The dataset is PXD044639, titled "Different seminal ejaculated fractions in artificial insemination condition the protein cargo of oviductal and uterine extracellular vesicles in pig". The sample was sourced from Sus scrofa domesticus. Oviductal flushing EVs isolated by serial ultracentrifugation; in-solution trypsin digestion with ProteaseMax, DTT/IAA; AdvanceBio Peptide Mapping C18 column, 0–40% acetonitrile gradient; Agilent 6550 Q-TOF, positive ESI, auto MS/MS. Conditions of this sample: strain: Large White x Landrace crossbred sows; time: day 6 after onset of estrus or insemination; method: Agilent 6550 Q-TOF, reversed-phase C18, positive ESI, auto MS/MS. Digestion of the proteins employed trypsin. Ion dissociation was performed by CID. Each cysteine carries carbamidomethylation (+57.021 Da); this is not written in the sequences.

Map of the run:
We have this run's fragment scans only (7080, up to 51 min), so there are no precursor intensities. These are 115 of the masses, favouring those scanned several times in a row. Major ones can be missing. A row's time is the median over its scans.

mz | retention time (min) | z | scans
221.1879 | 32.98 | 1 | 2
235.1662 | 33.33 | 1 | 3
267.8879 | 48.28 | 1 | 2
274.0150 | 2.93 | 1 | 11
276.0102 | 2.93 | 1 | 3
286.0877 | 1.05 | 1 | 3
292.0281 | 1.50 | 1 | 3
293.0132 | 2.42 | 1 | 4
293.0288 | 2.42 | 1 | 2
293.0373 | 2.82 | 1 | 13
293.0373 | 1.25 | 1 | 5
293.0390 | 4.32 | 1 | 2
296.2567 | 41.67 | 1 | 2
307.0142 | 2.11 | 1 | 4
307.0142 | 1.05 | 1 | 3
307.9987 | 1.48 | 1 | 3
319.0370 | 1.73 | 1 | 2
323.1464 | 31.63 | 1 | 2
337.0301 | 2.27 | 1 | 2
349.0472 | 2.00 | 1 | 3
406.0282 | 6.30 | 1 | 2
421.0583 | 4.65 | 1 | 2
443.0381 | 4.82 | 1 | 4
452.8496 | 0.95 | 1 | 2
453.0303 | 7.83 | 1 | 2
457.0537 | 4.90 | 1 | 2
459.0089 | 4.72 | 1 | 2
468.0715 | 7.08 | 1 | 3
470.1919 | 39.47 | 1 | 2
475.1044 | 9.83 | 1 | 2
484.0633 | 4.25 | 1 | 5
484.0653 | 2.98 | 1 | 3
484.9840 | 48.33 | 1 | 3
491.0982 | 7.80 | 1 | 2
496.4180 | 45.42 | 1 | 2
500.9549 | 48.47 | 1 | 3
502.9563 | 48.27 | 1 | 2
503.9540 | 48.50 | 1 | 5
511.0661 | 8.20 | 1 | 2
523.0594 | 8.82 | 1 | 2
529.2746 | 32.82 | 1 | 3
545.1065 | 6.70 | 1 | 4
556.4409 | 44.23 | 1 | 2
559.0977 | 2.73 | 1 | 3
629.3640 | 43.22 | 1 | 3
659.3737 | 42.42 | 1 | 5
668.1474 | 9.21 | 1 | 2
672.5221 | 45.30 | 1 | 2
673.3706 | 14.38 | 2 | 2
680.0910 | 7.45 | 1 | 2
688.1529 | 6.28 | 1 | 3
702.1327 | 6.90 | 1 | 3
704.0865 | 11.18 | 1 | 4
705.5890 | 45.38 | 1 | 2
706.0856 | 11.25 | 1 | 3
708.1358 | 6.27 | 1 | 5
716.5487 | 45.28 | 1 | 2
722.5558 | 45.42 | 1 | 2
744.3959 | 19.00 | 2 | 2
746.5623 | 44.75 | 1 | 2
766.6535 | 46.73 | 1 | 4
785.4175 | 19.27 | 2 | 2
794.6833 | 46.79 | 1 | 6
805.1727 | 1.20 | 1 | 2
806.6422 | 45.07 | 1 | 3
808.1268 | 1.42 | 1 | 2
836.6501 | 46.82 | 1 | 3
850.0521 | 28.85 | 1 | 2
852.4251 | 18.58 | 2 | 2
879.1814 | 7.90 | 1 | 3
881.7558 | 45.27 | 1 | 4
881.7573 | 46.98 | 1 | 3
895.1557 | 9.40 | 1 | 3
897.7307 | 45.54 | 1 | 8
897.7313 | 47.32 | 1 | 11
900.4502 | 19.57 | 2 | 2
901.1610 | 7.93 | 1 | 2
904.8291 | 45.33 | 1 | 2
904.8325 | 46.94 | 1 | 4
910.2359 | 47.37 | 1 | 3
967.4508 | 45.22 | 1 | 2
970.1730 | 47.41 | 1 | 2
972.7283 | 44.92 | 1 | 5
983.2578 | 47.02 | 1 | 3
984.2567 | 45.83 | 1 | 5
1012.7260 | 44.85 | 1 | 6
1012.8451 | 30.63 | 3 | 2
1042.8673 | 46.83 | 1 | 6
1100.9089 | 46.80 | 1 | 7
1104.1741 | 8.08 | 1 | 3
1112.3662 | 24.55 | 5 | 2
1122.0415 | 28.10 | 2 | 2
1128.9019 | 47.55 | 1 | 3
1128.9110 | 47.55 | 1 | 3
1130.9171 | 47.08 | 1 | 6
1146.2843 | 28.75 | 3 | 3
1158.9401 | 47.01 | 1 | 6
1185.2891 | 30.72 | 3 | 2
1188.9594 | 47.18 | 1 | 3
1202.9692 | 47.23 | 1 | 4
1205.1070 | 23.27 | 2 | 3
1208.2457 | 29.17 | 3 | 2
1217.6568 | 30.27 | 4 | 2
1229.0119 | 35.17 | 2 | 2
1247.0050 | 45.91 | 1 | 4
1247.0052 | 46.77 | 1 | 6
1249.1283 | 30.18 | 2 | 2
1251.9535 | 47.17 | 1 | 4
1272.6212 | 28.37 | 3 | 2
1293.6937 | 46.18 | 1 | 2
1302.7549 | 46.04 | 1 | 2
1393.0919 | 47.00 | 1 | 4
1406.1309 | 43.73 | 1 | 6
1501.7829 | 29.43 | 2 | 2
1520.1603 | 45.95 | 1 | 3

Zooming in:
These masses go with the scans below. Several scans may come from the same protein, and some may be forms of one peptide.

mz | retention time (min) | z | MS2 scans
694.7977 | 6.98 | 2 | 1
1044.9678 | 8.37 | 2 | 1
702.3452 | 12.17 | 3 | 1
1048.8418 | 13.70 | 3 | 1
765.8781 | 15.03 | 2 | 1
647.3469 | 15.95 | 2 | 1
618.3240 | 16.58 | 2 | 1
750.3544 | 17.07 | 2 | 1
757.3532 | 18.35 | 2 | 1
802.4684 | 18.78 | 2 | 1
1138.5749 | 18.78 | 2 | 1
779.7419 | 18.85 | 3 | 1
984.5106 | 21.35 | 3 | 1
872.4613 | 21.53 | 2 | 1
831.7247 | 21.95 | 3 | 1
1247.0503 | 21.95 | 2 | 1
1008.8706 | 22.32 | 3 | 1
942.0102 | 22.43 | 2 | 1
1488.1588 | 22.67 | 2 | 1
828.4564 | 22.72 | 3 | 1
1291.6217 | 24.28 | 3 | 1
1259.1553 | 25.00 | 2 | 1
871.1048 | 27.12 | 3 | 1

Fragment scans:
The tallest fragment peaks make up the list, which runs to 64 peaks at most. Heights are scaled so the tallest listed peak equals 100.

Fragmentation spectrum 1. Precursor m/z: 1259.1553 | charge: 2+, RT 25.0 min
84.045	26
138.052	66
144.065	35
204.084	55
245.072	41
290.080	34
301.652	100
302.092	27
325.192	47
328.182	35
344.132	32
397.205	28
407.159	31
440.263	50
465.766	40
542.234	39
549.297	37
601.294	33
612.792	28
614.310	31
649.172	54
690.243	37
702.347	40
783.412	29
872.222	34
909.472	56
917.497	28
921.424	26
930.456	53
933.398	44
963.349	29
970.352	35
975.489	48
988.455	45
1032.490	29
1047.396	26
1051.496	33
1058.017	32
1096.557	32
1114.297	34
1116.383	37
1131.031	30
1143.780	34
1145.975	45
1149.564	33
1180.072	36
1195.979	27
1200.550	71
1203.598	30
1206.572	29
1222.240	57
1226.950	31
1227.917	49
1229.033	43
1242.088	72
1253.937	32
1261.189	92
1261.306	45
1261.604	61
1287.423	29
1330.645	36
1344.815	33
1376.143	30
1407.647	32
Peptide call: [+42.0106]-ATLCLTVNSGDPPLGALLAVEHVK
Probability correct: 0.50
Not ruled out: LSPRPAPPITNLSACGRGAAMHSR 0.10
Another sequence also explains some of the peaks.
Interpreted peaks under the best match:
  328.182 b3
  601.294 b5
  702.347 b6
  783.412 b7-18
  84.045 immonium E-18

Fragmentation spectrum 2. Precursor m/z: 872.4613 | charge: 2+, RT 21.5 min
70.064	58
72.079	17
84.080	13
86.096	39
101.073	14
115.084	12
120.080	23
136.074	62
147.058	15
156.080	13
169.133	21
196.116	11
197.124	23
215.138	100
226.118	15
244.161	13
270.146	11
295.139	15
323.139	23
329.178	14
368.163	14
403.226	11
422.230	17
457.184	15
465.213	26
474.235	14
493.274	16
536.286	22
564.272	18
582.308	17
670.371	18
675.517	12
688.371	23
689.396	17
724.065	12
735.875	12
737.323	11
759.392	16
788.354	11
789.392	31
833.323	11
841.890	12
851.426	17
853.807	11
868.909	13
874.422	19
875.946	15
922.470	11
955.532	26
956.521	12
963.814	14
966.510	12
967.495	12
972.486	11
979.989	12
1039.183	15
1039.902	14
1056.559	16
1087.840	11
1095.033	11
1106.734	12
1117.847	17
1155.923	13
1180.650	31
Peptide call: GFYPVPQPVAPVYNPV
Probability correct: 0.99
Interpreted peaks:
  215.138 y2
  329.178 y3
  688.371 y6
  759.392 y7
  955.532 y9
  1180.650 y11
  368.163 b3
  465.213 b4
  564.272 b5
  789.392 b7
  1056.559 b10
  474.235 y4-18
  967.495 b9-18
  536.286 a5
  226.118 int(PQ)
  493.274 int(PQPVA)
  70.064 immonium P
  72.079 immonium V
  120.080 immonium F
  136.074 immonium Y

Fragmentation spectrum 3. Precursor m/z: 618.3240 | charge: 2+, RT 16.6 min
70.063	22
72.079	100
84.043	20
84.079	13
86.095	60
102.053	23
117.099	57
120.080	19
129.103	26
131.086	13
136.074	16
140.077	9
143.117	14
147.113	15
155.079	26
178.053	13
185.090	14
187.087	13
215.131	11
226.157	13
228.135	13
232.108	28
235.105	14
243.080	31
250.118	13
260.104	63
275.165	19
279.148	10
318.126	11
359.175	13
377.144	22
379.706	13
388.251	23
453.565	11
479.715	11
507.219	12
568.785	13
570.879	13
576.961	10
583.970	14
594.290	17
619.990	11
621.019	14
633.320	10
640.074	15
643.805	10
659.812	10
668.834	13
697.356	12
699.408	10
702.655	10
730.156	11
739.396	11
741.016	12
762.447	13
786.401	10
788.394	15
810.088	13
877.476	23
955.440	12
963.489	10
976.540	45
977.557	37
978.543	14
Peptide call: VCVDFNIIQK
Probability correct: 0.99
Interpreted peaks:
  147.113 y1
  275.165 y2
  388.251 y3
  762.447 y6
  877.476 y7
  976.540 y8
  568.785 y9^2
  260.104 b2
  359.175 b3
  129.103 y1-18
  232.108 a2
  377.144 int(DFN)
  72.079 immonium V
  84.043 immonium Q-17
  84.079 immonium K-17
  86.095 immonium L/I
  120.080 immonium F

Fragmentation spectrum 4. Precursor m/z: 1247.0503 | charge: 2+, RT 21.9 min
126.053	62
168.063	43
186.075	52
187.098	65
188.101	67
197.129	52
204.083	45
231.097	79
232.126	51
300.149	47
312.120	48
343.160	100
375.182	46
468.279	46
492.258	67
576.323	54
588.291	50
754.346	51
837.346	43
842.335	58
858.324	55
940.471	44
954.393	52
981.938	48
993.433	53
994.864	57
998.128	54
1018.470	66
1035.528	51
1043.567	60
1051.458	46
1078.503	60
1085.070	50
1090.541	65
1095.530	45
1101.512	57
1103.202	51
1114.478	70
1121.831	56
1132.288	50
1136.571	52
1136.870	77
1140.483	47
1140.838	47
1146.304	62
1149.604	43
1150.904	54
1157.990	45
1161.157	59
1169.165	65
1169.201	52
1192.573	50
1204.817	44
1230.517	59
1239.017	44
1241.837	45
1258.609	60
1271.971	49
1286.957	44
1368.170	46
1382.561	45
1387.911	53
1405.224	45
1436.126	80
Peptide call: DVQLEGGCNFDYIEVFDGPYR
Probability correct: 0.90
Interpreted peaks:
  492.258 y4
  754.346 y6
  1095.530 y9
  1258.609 y10
  343.160 b3
  1078.503 y9-17
  842.335 b8-17

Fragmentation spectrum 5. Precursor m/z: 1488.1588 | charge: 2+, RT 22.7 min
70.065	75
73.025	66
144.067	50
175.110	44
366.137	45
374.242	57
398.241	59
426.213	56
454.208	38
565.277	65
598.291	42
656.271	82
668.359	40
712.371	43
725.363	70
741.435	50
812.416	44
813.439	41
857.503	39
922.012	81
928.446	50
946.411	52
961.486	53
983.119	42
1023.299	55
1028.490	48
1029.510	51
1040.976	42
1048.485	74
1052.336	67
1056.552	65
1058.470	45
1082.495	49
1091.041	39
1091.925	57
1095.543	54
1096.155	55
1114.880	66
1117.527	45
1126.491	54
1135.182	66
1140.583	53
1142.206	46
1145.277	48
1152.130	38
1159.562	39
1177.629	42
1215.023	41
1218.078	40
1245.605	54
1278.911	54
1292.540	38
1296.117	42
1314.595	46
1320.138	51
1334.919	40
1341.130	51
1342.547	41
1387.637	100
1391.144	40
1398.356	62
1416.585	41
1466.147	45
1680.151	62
Peptide call: DSPPVCPVDASGCFTEEVTDFAGQYVK
Probability correct: 0.60
Interpreted peaks:
  812.416 y7
  1028.490 y9
  656.271 b6
  1342.547 b13
  70.065 immonium P

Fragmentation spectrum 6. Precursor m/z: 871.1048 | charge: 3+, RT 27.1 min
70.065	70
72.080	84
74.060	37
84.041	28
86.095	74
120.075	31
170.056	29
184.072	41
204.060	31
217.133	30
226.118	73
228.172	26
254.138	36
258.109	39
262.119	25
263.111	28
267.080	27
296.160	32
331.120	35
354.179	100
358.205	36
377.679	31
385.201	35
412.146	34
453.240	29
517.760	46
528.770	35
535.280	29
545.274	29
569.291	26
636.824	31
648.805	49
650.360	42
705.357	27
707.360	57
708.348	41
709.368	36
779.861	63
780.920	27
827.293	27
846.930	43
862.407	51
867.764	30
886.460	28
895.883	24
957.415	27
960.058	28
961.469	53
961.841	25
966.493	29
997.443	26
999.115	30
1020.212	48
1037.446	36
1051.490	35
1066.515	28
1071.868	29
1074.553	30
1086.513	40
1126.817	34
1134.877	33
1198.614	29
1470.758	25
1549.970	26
Peptide call: EALAQCVLAEIPQQVVGYFNAYK
Probability correct: 0.60
Interpreted peaks:
  74.060 y1^2
  862.407 y7
  961.469 y8
  707.360 y12^2
  385.201 b4
  1198.614 b11
  296.160 b3-18
  354.179 int(PQQ)
  70.065 immonium P
  72.080 immonium V
  86.095 immonium L/I

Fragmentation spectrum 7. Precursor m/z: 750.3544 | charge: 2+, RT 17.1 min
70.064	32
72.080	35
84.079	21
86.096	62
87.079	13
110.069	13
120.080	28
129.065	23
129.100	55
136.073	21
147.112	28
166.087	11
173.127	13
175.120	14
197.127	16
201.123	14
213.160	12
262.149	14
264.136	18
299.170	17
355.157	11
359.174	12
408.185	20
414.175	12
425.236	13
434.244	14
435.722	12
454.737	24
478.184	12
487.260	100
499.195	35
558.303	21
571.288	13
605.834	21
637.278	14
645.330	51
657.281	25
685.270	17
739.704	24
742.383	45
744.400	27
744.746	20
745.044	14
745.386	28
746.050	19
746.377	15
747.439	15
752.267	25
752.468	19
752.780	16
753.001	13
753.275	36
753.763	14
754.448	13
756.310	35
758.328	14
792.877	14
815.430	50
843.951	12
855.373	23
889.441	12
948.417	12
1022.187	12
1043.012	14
Peptide call: [-17.0265]-QLGCGWAVSAPGSAR
Probability correct: 0.99
Interpreted peaks:
  175.120 y1
  487.260 y5
  558.303 y6
  645.330 y7
  744.400 y8
  815.430 y9
  499.195 b5
  685.270 b6
  756.310 b7
  855.373 b8
  264.136 b3-18
  197.127 a2
  657.281 a6
  70.064 immonium P
  72.080 immonium V
  86.096 immonium L/I

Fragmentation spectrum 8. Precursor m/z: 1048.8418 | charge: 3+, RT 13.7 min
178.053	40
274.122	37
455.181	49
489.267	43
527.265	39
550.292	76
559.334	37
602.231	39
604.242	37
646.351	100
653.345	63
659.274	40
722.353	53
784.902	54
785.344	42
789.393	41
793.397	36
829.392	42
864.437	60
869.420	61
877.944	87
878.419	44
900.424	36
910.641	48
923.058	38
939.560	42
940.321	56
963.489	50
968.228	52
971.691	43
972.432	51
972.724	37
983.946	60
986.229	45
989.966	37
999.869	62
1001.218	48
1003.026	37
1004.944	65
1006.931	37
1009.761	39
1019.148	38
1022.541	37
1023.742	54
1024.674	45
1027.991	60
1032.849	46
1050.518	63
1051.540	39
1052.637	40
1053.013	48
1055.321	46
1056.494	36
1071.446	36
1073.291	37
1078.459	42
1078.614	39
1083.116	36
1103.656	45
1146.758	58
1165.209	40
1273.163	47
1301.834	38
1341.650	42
Peptide call: ESGQAEPLQKEELQSGVDAGNIAAQQYQR
Probability correct: 0.60
Interpreted peaks:
  722.353 y5
  793.397 y6
  864.437 y7
  489.267 y8^2
  789.393 y15^2
  602.231 b6
  455.181 b5-18
  1050.518 b10-18
  989.966 b19-18^2

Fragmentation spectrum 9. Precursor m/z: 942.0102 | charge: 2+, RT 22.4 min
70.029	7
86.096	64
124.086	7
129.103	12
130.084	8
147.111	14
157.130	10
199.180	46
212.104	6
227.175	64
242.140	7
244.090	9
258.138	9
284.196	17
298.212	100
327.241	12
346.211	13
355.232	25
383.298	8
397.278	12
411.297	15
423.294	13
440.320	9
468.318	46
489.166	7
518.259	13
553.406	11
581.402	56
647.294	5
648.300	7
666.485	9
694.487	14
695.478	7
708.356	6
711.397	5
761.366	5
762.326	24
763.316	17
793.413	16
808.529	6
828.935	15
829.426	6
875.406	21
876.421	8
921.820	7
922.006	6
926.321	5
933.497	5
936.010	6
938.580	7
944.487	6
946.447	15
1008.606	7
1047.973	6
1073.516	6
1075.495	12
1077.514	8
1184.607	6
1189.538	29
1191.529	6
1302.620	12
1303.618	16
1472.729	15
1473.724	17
Peptide call: ILAIGLINEALDEGDAQK
Probability correct: 0.99
Interpreted peaks:
  147.111 y1
  346.211 y3
  518.259 y5
  647.294 y6
  762.326 y7
  875.406 y8
  946.447 y9
  1075.495 y10
  1189.538 y11
  1302.620 y12
  708.356 y13^2
  1472.729 y14
  793.413 y15^2
  828.935 y16^2
  227.175 b2
  298.212 b3
  411.297 b4
  468.318 b5
  581.402 b6
  694.487 b7
  808.529 b8
  1008.606 b10
  129.103 y1-18
  130.084 y1-17
  199.180 a2
  553.406 a6
  933.497 precursor-17^2
  284.196 int(IGL)
  355.232 int(LAIG)
  397.278 int(IGLI)
  86.096 immonium L/I
  1303.618 y12+i
  1473.724 y14+i

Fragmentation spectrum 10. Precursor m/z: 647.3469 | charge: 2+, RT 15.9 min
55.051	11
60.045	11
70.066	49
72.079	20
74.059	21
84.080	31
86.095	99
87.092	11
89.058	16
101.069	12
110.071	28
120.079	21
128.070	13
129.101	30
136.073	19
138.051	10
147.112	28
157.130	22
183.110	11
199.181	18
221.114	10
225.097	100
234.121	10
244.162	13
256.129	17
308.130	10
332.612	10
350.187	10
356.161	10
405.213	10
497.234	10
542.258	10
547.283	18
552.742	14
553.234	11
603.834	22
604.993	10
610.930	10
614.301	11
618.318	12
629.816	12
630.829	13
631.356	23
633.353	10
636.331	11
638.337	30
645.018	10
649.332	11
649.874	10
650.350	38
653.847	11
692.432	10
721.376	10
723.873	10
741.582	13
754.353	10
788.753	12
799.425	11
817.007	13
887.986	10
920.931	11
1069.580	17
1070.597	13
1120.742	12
Peptide call: SHTEFIFATIK
Probability correct: 0.90
Interpreted peaks:
  147.112 y1
  692.432 y6
  1069.580 y9
  603.834 y10^2
  225.097 b2
  129.101 y1-18
  308.130 b3-18
  60.045 a1
  638.337 precursor-18^2
  74.059 immonium T
  84.080 immonium K-17
  86.095 immonium L/I
  110.071 immonium H
  120.079 immonium F

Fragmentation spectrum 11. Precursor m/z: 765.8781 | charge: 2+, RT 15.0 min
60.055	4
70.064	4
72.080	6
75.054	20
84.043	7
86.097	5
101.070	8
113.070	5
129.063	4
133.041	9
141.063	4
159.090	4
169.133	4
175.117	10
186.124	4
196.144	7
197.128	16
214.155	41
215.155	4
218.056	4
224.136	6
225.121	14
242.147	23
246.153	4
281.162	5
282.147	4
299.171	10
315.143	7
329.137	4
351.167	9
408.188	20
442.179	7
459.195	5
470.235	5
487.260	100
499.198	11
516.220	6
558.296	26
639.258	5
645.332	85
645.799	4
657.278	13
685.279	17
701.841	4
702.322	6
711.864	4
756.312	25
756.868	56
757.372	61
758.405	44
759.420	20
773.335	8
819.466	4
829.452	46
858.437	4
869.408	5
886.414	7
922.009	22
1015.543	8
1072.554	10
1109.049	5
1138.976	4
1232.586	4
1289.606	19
Peptide call: QLGCGWAISAPGSAR
Probability correct: 0.99
Interpreted peaks:
  175.117 y1
  246.153 y2
  487.260 y5
  558.296 y6
  645.332 y7
  758.405 y8
  829.452 y9
  1015.543 y10
  1072.554 y11
  1232.586 y12
  1289.606 y13
  701.841 y14^2
  242.147 b2
  299.171 b3
  459.195 b4
  516.220 b5
  773.335 b7
  886.414 b8
  470.235 y5-17
  224.136 b2-18
  225.121 b2-17
  281.162 b3-18
  282.147 b3-17
  442.179 b4-17
  499.198 b5-17
  685.279 b6-17
  756.312 b7-17
  869.408 b8-17
  101.070 a1
  214.155 a2
  756.868 precursor-18^2
  757.372 precursor-17^2
  218.056 int(GC)
  315.143 int(GWA)
  70.064 immonium P
  84.043 immonium Q-17
  86.097 immonium L/I
  133.041 immonium C(cam)
  159.090 immonium W

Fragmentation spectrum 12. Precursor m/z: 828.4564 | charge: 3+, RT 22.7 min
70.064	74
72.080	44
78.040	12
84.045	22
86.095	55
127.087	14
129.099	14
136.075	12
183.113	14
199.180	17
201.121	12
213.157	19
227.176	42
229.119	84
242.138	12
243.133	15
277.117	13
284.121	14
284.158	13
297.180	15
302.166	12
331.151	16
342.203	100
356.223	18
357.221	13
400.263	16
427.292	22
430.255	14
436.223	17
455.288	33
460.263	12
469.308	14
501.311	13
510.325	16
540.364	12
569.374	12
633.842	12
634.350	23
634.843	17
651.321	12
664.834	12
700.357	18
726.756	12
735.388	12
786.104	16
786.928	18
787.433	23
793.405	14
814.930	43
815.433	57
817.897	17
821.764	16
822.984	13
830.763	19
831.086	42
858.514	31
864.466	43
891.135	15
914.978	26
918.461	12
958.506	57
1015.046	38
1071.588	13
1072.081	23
Peptide call: VELLISTVGPEECVVPFLTRPK
Probability correct: 0.90
Interpreted peaks:
  400.263 y3
  501.311 y4
  858.514 y7
  814.930 y14^2
  864.466 y15^2
  914.978 y16^2
  958.506 y17^2
  1015.046 y18^2
  1071.588 y19^2
  229.119 b2
  342.203 b3
  455.288 b4
  201.121 a2
  427.292 a4
  199.180 int(LL-28)
  227.176 int(LL)
  243.133 int(EL)
  70.064 immonium P
  72.080 immonium V
  84.045 immonium E-18
  86.095 immonium L/I
  815.433 y14^2+i
  1072.081 y19^2+i

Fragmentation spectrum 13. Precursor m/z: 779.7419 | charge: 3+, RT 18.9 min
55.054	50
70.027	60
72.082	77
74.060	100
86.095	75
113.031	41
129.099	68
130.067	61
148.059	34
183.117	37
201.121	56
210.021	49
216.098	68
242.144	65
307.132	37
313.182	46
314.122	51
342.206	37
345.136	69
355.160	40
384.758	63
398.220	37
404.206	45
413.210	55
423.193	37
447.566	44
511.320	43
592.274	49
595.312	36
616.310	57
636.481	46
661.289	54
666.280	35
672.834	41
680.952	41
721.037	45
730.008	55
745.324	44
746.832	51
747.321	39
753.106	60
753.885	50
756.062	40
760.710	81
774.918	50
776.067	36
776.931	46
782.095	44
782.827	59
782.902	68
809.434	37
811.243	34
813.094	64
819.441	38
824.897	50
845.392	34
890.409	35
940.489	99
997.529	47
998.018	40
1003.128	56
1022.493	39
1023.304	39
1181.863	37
Peptide call: TNELGDAGVHLVLQGLQSPTCK
Probability correct: 0.90
Interpreted peaks:
  74.060 y1^2
  592.274 y5
  940.489 y18^2
  216.098 b2
  345.136 b3
  809.434 b16^2
  72.082 immonium V
  86.095 immonium L/I

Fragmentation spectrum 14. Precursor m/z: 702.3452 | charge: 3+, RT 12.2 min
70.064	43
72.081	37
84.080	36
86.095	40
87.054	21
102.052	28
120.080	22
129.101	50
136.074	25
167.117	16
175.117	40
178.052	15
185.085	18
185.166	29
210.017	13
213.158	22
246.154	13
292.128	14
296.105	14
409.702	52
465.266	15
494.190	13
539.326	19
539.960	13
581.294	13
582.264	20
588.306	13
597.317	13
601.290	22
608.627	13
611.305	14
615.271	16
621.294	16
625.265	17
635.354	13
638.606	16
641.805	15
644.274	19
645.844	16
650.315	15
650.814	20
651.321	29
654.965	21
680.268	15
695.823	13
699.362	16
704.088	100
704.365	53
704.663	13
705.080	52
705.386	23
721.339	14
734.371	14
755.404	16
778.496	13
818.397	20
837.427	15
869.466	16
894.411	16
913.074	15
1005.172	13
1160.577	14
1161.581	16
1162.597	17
Peptide call: VISDSHGDIFESPTTSEQR
Probability correct: 0.60
Interpreted peaks:
  175.117 y1
  721.339 y6
  818.397 y7
  409.702 y7^2
  213.158 b2
  582.264 y10-18^2
  621.294 b6-18
  185.166 a2
  70.064 immonium P
  72.081 immonium V
  86.095 immonium L/I
  120.080 immonium F

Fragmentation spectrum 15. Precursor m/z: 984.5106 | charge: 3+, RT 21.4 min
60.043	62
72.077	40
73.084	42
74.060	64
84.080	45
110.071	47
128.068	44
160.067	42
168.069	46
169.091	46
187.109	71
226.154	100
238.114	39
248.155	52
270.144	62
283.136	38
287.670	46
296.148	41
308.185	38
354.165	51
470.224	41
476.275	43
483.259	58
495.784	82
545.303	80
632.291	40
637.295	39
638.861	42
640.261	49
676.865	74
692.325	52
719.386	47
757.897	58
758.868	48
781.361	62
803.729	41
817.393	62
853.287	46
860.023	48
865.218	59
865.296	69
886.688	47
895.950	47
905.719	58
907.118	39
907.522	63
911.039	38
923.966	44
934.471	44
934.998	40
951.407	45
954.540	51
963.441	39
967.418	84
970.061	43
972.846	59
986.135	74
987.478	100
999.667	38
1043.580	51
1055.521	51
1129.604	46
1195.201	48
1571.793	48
Peptide call: VSPKPAVVETVTTAGPQQVQVLMDEVTK
Probability correct: 0.90
Interpreted peaks:
  74.060 y1^2
  476.275 y4
  296.148 y5^2
  757.897 y13^2
  1571.793 y14
  187.109 b2
  907.522 b9
  495.784 b10-18^2
  60.043 immonium S
  84.080 immonium K-17

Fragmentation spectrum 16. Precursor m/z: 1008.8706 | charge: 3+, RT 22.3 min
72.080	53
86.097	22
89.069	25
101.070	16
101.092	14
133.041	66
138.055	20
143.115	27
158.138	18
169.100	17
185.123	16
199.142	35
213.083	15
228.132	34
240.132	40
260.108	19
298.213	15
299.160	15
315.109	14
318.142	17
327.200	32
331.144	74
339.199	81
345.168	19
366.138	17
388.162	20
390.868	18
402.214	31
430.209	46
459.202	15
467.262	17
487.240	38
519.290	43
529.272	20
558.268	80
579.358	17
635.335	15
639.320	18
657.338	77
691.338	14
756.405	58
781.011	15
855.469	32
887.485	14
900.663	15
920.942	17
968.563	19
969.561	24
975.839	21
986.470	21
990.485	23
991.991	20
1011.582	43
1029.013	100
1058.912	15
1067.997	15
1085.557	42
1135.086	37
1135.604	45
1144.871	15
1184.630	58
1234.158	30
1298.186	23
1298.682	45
Peptide call: VACVQVVVIPCGITNALAEEDRDALIAK
Probability correct: 0.90
Interpreted peaks:
  1029.013 y19^2
  1085.557 y20^2
  1135.086 y21^2
  1184.630 y22^2
  1234.158 y23^2
  1298.186 y24^2
  975.839 y27^3
  331.144 b3
  430.209 b4
  558.268 b5
  657.338 b6
  756.405 b7
  855.469 b8
  968.563 b9
  639.320 b6-18
  143.115 a2
  402.214 a4
  199.142 int(VV)
  228.132 int(VQ)
  260.108 int(CV)
  298.213 int(VVV)
  315.109 int(PCG)
  327.200 int(VQV)
  388.162 int(CVQ)
  459.202 int(ACVQ)
  72.080 immonium V
  86.097 immonium L/I
  101.070 immonium Q
  133.041 immonium C(cam)
  1298.682 y24^2+i

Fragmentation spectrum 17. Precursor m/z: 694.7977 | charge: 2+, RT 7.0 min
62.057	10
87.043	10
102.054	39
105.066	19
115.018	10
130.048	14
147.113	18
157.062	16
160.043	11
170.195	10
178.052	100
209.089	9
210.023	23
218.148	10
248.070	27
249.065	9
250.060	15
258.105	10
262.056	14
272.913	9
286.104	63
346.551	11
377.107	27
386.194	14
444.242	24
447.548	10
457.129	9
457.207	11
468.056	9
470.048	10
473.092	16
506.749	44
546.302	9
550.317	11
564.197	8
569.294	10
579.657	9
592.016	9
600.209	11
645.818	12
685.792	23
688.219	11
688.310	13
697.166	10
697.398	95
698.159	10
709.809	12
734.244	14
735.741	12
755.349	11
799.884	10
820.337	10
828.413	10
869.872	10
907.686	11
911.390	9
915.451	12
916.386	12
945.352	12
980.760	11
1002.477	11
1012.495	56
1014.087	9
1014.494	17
Peptide call: SCEPSGPETPEAK
Probability correct: 0.99
Interpreted peaks:
  147.113 y1
  218.148 y2
  444.242 y4
  386.194 y7^2
  828.413 y8
  915.451 y9
  1012.495 y10
  506.749 y10^2
  248.070 b2
  377.107 b3
  945.352 b9
  600.209 b6-18
  685.792 precursor-18^2
  102.054 immonium E

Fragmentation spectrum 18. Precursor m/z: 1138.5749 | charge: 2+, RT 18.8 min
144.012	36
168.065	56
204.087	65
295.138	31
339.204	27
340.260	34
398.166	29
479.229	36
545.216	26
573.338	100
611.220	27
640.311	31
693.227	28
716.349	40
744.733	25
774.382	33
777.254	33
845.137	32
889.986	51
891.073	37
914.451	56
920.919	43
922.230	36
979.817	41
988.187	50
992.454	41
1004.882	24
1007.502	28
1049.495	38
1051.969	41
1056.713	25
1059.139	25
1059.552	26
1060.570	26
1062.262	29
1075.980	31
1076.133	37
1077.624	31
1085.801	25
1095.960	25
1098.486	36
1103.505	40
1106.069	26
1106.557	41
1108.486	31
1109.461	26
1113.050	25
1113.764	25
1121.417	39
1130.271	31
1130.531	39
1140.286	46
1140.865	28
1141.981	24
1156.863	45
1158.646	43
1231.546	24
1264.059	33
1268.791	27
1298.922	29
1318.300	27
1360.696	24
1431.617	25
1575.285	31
Peptide call: LSLQNCSLTEAGCGVLPSTLR
Probability correct: 0.60
Interpreted peaks:
  573.338 y5
  1059.552 y10
  1360.696 y13
  716.349 b6

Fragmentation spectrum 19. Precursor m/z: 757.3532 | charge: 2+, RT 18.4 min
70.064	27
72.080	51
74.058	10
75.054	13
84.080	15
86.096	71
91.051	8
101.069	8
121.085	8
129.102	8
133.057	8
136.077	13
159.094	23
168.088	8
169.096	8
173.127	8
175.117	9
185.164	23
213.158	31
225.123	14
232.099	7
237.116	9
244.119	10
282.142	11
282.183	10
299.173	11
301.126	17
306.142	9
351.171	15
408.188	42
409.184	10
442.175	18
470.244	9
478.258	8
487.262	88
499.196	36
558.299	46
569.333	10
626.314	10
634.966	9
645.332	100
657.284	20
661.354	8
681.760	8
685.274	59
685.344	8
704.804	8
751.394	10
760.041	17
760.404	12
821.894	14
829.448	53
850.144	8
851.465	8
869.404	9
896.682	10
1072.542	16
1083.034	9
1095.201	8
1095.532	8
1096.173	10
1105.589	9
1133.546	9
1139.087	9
Relative to scan 11, the neutral mass is about 17.05 Da lighter. Shared peaks include scan 11's y1, y5, y6, y7, y9 and y11.
Peptide call: [-17.0265]-QLGCGWAISAPGSAR
Probability correct: 0.99
Interpreted peaks:
  175.117 y1
  487.262 y5
  558.299 y6
  645.332 y7
  829.448 y9
  1072.542 y11
  225.123 b2
  282.142 b3
  442.175 b4
  499.196 b5
  685.274 b6
  869.404 b8
  657.284 a6
  169.096 int(AP)
  70.064 immonium P
  86.096 immonium L/I
  159.094 immonium W

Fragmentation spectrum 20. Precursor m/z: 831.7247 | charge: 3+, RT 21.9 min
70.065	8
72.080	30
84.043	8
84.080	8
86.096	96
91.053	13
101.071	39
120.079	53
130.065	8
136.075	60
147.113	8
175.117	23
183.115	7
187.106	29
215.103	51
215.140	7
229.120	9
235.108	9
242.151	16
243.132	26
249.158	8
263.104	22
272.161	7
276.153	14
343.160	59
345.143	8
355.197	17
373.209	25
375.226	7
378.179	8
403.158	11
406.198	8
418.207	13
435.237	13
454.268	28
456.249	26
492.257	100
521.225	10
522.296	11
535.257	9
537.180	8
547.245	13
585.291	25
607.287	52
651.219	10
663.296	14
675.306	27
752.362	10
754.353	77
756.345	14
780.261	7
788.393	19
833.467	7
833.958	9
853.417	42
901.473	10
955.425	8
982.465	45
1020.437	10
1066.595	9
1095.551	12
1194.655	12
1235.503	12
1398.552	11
Same neutral mass as scan 4, at another charge and at about the same time. Shared peaks include that scan's b3, y4, y6 and y9.
Peptide call: DVQLEGGCNFDYIEVFDGPYR
Probability correct: 0.90
Interpreted peaks:
  175.117 y1
  435.237 y3
  492.257 y4
  607.287 y5
  754.353 y6
  853.417 y7
  982.465 y8
  1095.551 y9
  215.103 b2
  343.160 b3
  456.249 b4
  585.291 b5
  1235.503 b11
  1398.552 b12
  418.207 y3-17
  187.106 a2
  215.140 int(LE-28)
  229.120 int(EV)
  235.108 int(FD-28)
  242.151 int(QL)
  243.132 int(LE)
  263.104 int(FD)
  406.198 int(YIE)
  521.225 int(DYIE)
  537.180 int(CNFD)
  70.065 immonium P
  72.080 immonium V
  86.096 immonium L/I
  101.071 immonium Q
  120.079 immonium F
  136.075 immonium Y

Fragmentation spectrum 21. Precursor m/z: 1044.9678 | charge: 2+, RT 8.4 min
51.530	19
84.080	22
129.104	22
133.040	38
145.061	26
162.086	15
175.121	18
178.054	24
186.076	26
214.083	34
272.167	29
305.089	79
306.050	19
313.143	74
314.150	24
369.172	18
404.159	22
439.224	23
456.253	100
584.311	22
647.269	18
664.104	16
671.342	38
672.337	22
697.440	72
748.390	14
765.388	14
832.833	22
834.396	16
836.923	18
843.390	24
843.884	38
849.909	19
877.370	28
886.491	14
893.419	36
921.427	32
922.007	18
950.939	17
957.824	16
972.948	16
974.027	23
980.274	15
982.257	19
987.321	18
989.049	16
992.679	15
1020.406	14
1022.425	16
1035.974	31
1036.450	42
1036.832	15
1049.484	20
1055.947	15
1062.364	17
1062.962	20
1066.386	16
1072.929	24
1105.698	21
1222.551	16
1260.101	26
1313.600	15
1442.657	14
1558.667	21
Peptide call: SGCVKDETYQSYSQPSPR
Probability correct: 0.99
Interpreted peaks:
  175.121 y1
  272.167 y2
  456.253 y4
  584.311 y5
  671.342 y6
  834.396 y7
  921.427 y8
  1049.484 y9
  1313.600 y11
  1442.657 y12
  843.390 y14^2
  972.948 y16^2
  145.061 b2
  305.089 b3
  404.159 b4
  647.269 b6
  877.370 b8
  439.224 y4-17
  1022.425 b9-18
  1035.974 precursor-18^2
  1036.450 precursor-17^2
  84.080 immonium K-17
  843.884 y14^2+i

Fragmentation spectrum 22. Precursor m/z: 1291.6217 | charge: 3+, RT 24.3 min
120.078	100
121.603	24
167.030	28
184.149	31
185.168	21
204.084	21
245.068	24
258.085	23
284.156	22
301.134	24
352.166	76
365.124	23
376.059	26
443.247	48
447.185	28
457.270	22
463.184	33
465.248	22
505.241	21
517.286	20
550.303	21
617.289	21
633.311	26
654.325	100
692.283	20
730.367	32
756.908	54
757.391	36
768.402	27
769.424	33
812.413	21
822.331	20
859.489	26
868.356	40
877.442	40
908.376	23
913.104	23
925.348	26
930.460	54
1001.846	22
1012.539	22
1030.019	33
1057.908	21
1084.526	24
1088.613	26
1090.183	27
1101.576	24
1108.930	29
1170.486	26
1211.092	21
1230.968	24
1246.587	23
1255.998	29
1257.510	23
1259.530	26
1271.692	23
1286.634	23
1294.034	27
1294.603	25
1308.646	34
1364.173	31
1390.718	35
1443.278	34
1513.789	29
Peptide call: GFFICDQPYEPVSPYSCIEAPCVLIYIPDGHTK
Probability correct: 0.60
Interpreted peaks:
  654.325 y6
  930.460 y8
  756.908 y13^2
  1308.646 y23^2
  352.166 b3
  465.248 b4
  868.356 b7
  1257.510 b10
  1364.173 y24-18^2
  120.078 immonium F

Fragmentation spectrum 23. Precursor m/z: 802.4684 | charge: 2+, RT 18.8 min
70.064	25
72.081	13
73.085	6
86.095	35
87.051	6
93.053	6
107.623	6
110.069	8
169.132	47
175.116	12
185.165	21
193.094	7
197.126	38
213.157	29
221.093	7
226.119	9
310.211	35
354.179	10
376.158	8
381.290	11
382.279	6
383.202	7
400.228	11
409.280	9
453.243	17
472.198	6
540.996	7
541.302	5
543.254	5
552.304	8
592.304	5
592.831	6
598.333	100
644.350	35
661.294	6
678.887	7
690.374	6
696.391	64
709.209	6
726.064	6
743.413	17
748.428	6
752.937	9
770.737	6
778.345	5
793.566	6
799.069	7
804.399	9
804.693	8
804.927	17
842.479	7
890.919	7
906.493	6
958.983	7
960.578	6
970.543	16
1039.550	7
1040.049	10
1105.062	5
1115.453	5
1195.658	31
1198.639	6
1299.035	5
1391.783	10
Peptide call: VLPVPQQVVPFPQR
Probability correct: 0.99
Interpreted peaks:
  175.116 y1
  400.228 y3
  644.350 y5
  743.413 y6
  842.479 y7
  970.543 y8
  1195.658 y10
  598.333 y10^2
  1391.783 y12
  696.391 y12^2
  752.937 y13^2
  213.157 b2
  310.211 b3
  409.280 b4
  960.578 b9
  383.202 y3-17
  541.302 y9-17^2
  185.165 a2
  169.132 int(PV-28)
  197.126 int(PV)
  226.119 int(PQ)
  354.179 int(PQQ)
  453.243 int(VPQQ)
  70.064 immonium P
  72.081 immonium V
  86.095 immonium L/I

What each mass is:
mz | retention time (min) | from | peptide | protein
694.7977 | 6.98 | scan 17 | SCEPSGPETPEAK | Bifunctional glutamate/proline--tRNA ligase (A0A480K0L8)
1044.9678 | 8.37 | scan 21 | SGCVKDETYQSYSQPSPR | DMBT1
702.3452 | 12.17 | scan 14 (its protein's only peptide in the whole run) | VISDSHGDIFESPTTSEQR (uncertain) | LRBA, if the peptide is right (rests on one peptide)
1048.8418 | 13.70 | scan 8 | ESGQAEPLQKEELQSGVDAGNIAAQQYQR (uncertain) | ZNF774, if the peptide is right
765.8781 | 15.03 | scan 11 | QLGCGWAISAPGSAR | a variant or close relative of DMBT1
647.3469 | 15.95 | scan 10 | SHTEFIFATIK | IARS1
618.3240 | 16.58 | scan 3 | VCVDFNIIQK | IARS1
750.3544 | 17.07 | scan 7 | [-17.0265]-QLGCGWAVSAPGSAR | DMBT1
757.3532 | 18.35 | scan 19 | [-17.0265]-QLGCGWAISAPGSAR | a variant or close relative of DMBT1
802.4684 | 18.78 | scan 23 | VLPVPQQVVPFPQR | CSN2
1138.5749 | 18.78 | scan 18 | LSLQNCSLTEAGCGVLPSTLR (uncertain) | RNH1, if the peptide is right
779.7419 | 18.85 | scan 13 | TNELGDAGVHLVLQGLQSPTCK | RNH1
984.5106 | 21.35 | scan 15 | VSPKPAVVETVTTAGPQQVQVLMDEVTK | MARS1
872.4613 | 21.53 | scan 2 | GFYPVPQPVAPVYNPV | CSN2
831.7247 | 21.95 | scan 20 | DVQLEGGCNFDYIEVFDGPYR | a variant or close relative of DMBT1
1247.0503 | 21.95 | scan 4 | DVQLEGGCNFDYIEVFDGPYR | a variant or close relative of DMBT1
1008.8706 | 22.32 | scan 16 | VACVQVVVIPCGITNALAEEDRDALIAK | Bifunctional glutamate/proline--tRNA ligase (A0A480K0L8)
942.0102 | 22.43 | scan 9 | ILAIGLINEALDEGDAQK | ZNF774
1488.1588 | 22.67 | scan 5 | DSPPVCPVDASGCFTEEVTDFAGQYVK (uncertain) | IARS1, if the peptide is right
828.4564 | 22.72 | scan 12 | VELLISTVGPEECVVPFLTRPK | MARS1
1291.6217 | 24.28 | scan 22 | GFFICDQPYEPVSPYSCIEAPCVLIYIPDGHTK (uncertain) | Bifunctional glutamate/proline--tRNA ligase (A0A480K0L8), if the peptide is right
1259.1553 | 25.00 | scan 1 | [+42.0106]-ATLCLTVNSGDPPLGALLAVEHVK (uncertain) | Bifunctional glutamate/proline--tRNA ligase (A0A480K0L8), if the peptide is right
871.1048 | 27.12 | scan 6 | EALAQCVLAEIPQQVVGYFNAYK (uncertain) | WWP1, if the peptide is right

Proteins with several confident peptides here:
- Scans 2 and 23: 2 peptides of Beta-casein (CSN2, P39037). These scans cover residues 184-197 and 217-232 of its 232 residues.
- Scans 3 and 10: 2 peptides of Isoleucine--tRNA ligase, cytoplasmic (IARS1, A0A8D0NUF4). These scans cover residues 335-344 and 1028-1038 of its 1262 residues. Scan 5 may belong here too.
- Scans 4, 7, 11, 19, 20 and 21: 4 peptides of Scavenger receptor cysteine-rich domain-containing protein DMBT1 (DMBT1, Q4A3R3) or of its close relatives.
- Scans 12 and 15: 2 peptides of Methionine--tRNA ligase, cytoplasmic (MARS1, A0A8D1RRY4). These scans cover residues 75-96 and 882-909 of its 962 residues.
- Scans 16 and 17: 2 peptides of Bifunctional glutamate/proline--tRNA ligase (A0A480K0L8). These scans cover residues 890-902 and 1299-1326 of its 1512 residues. Scans 1 and 22 may belong here too.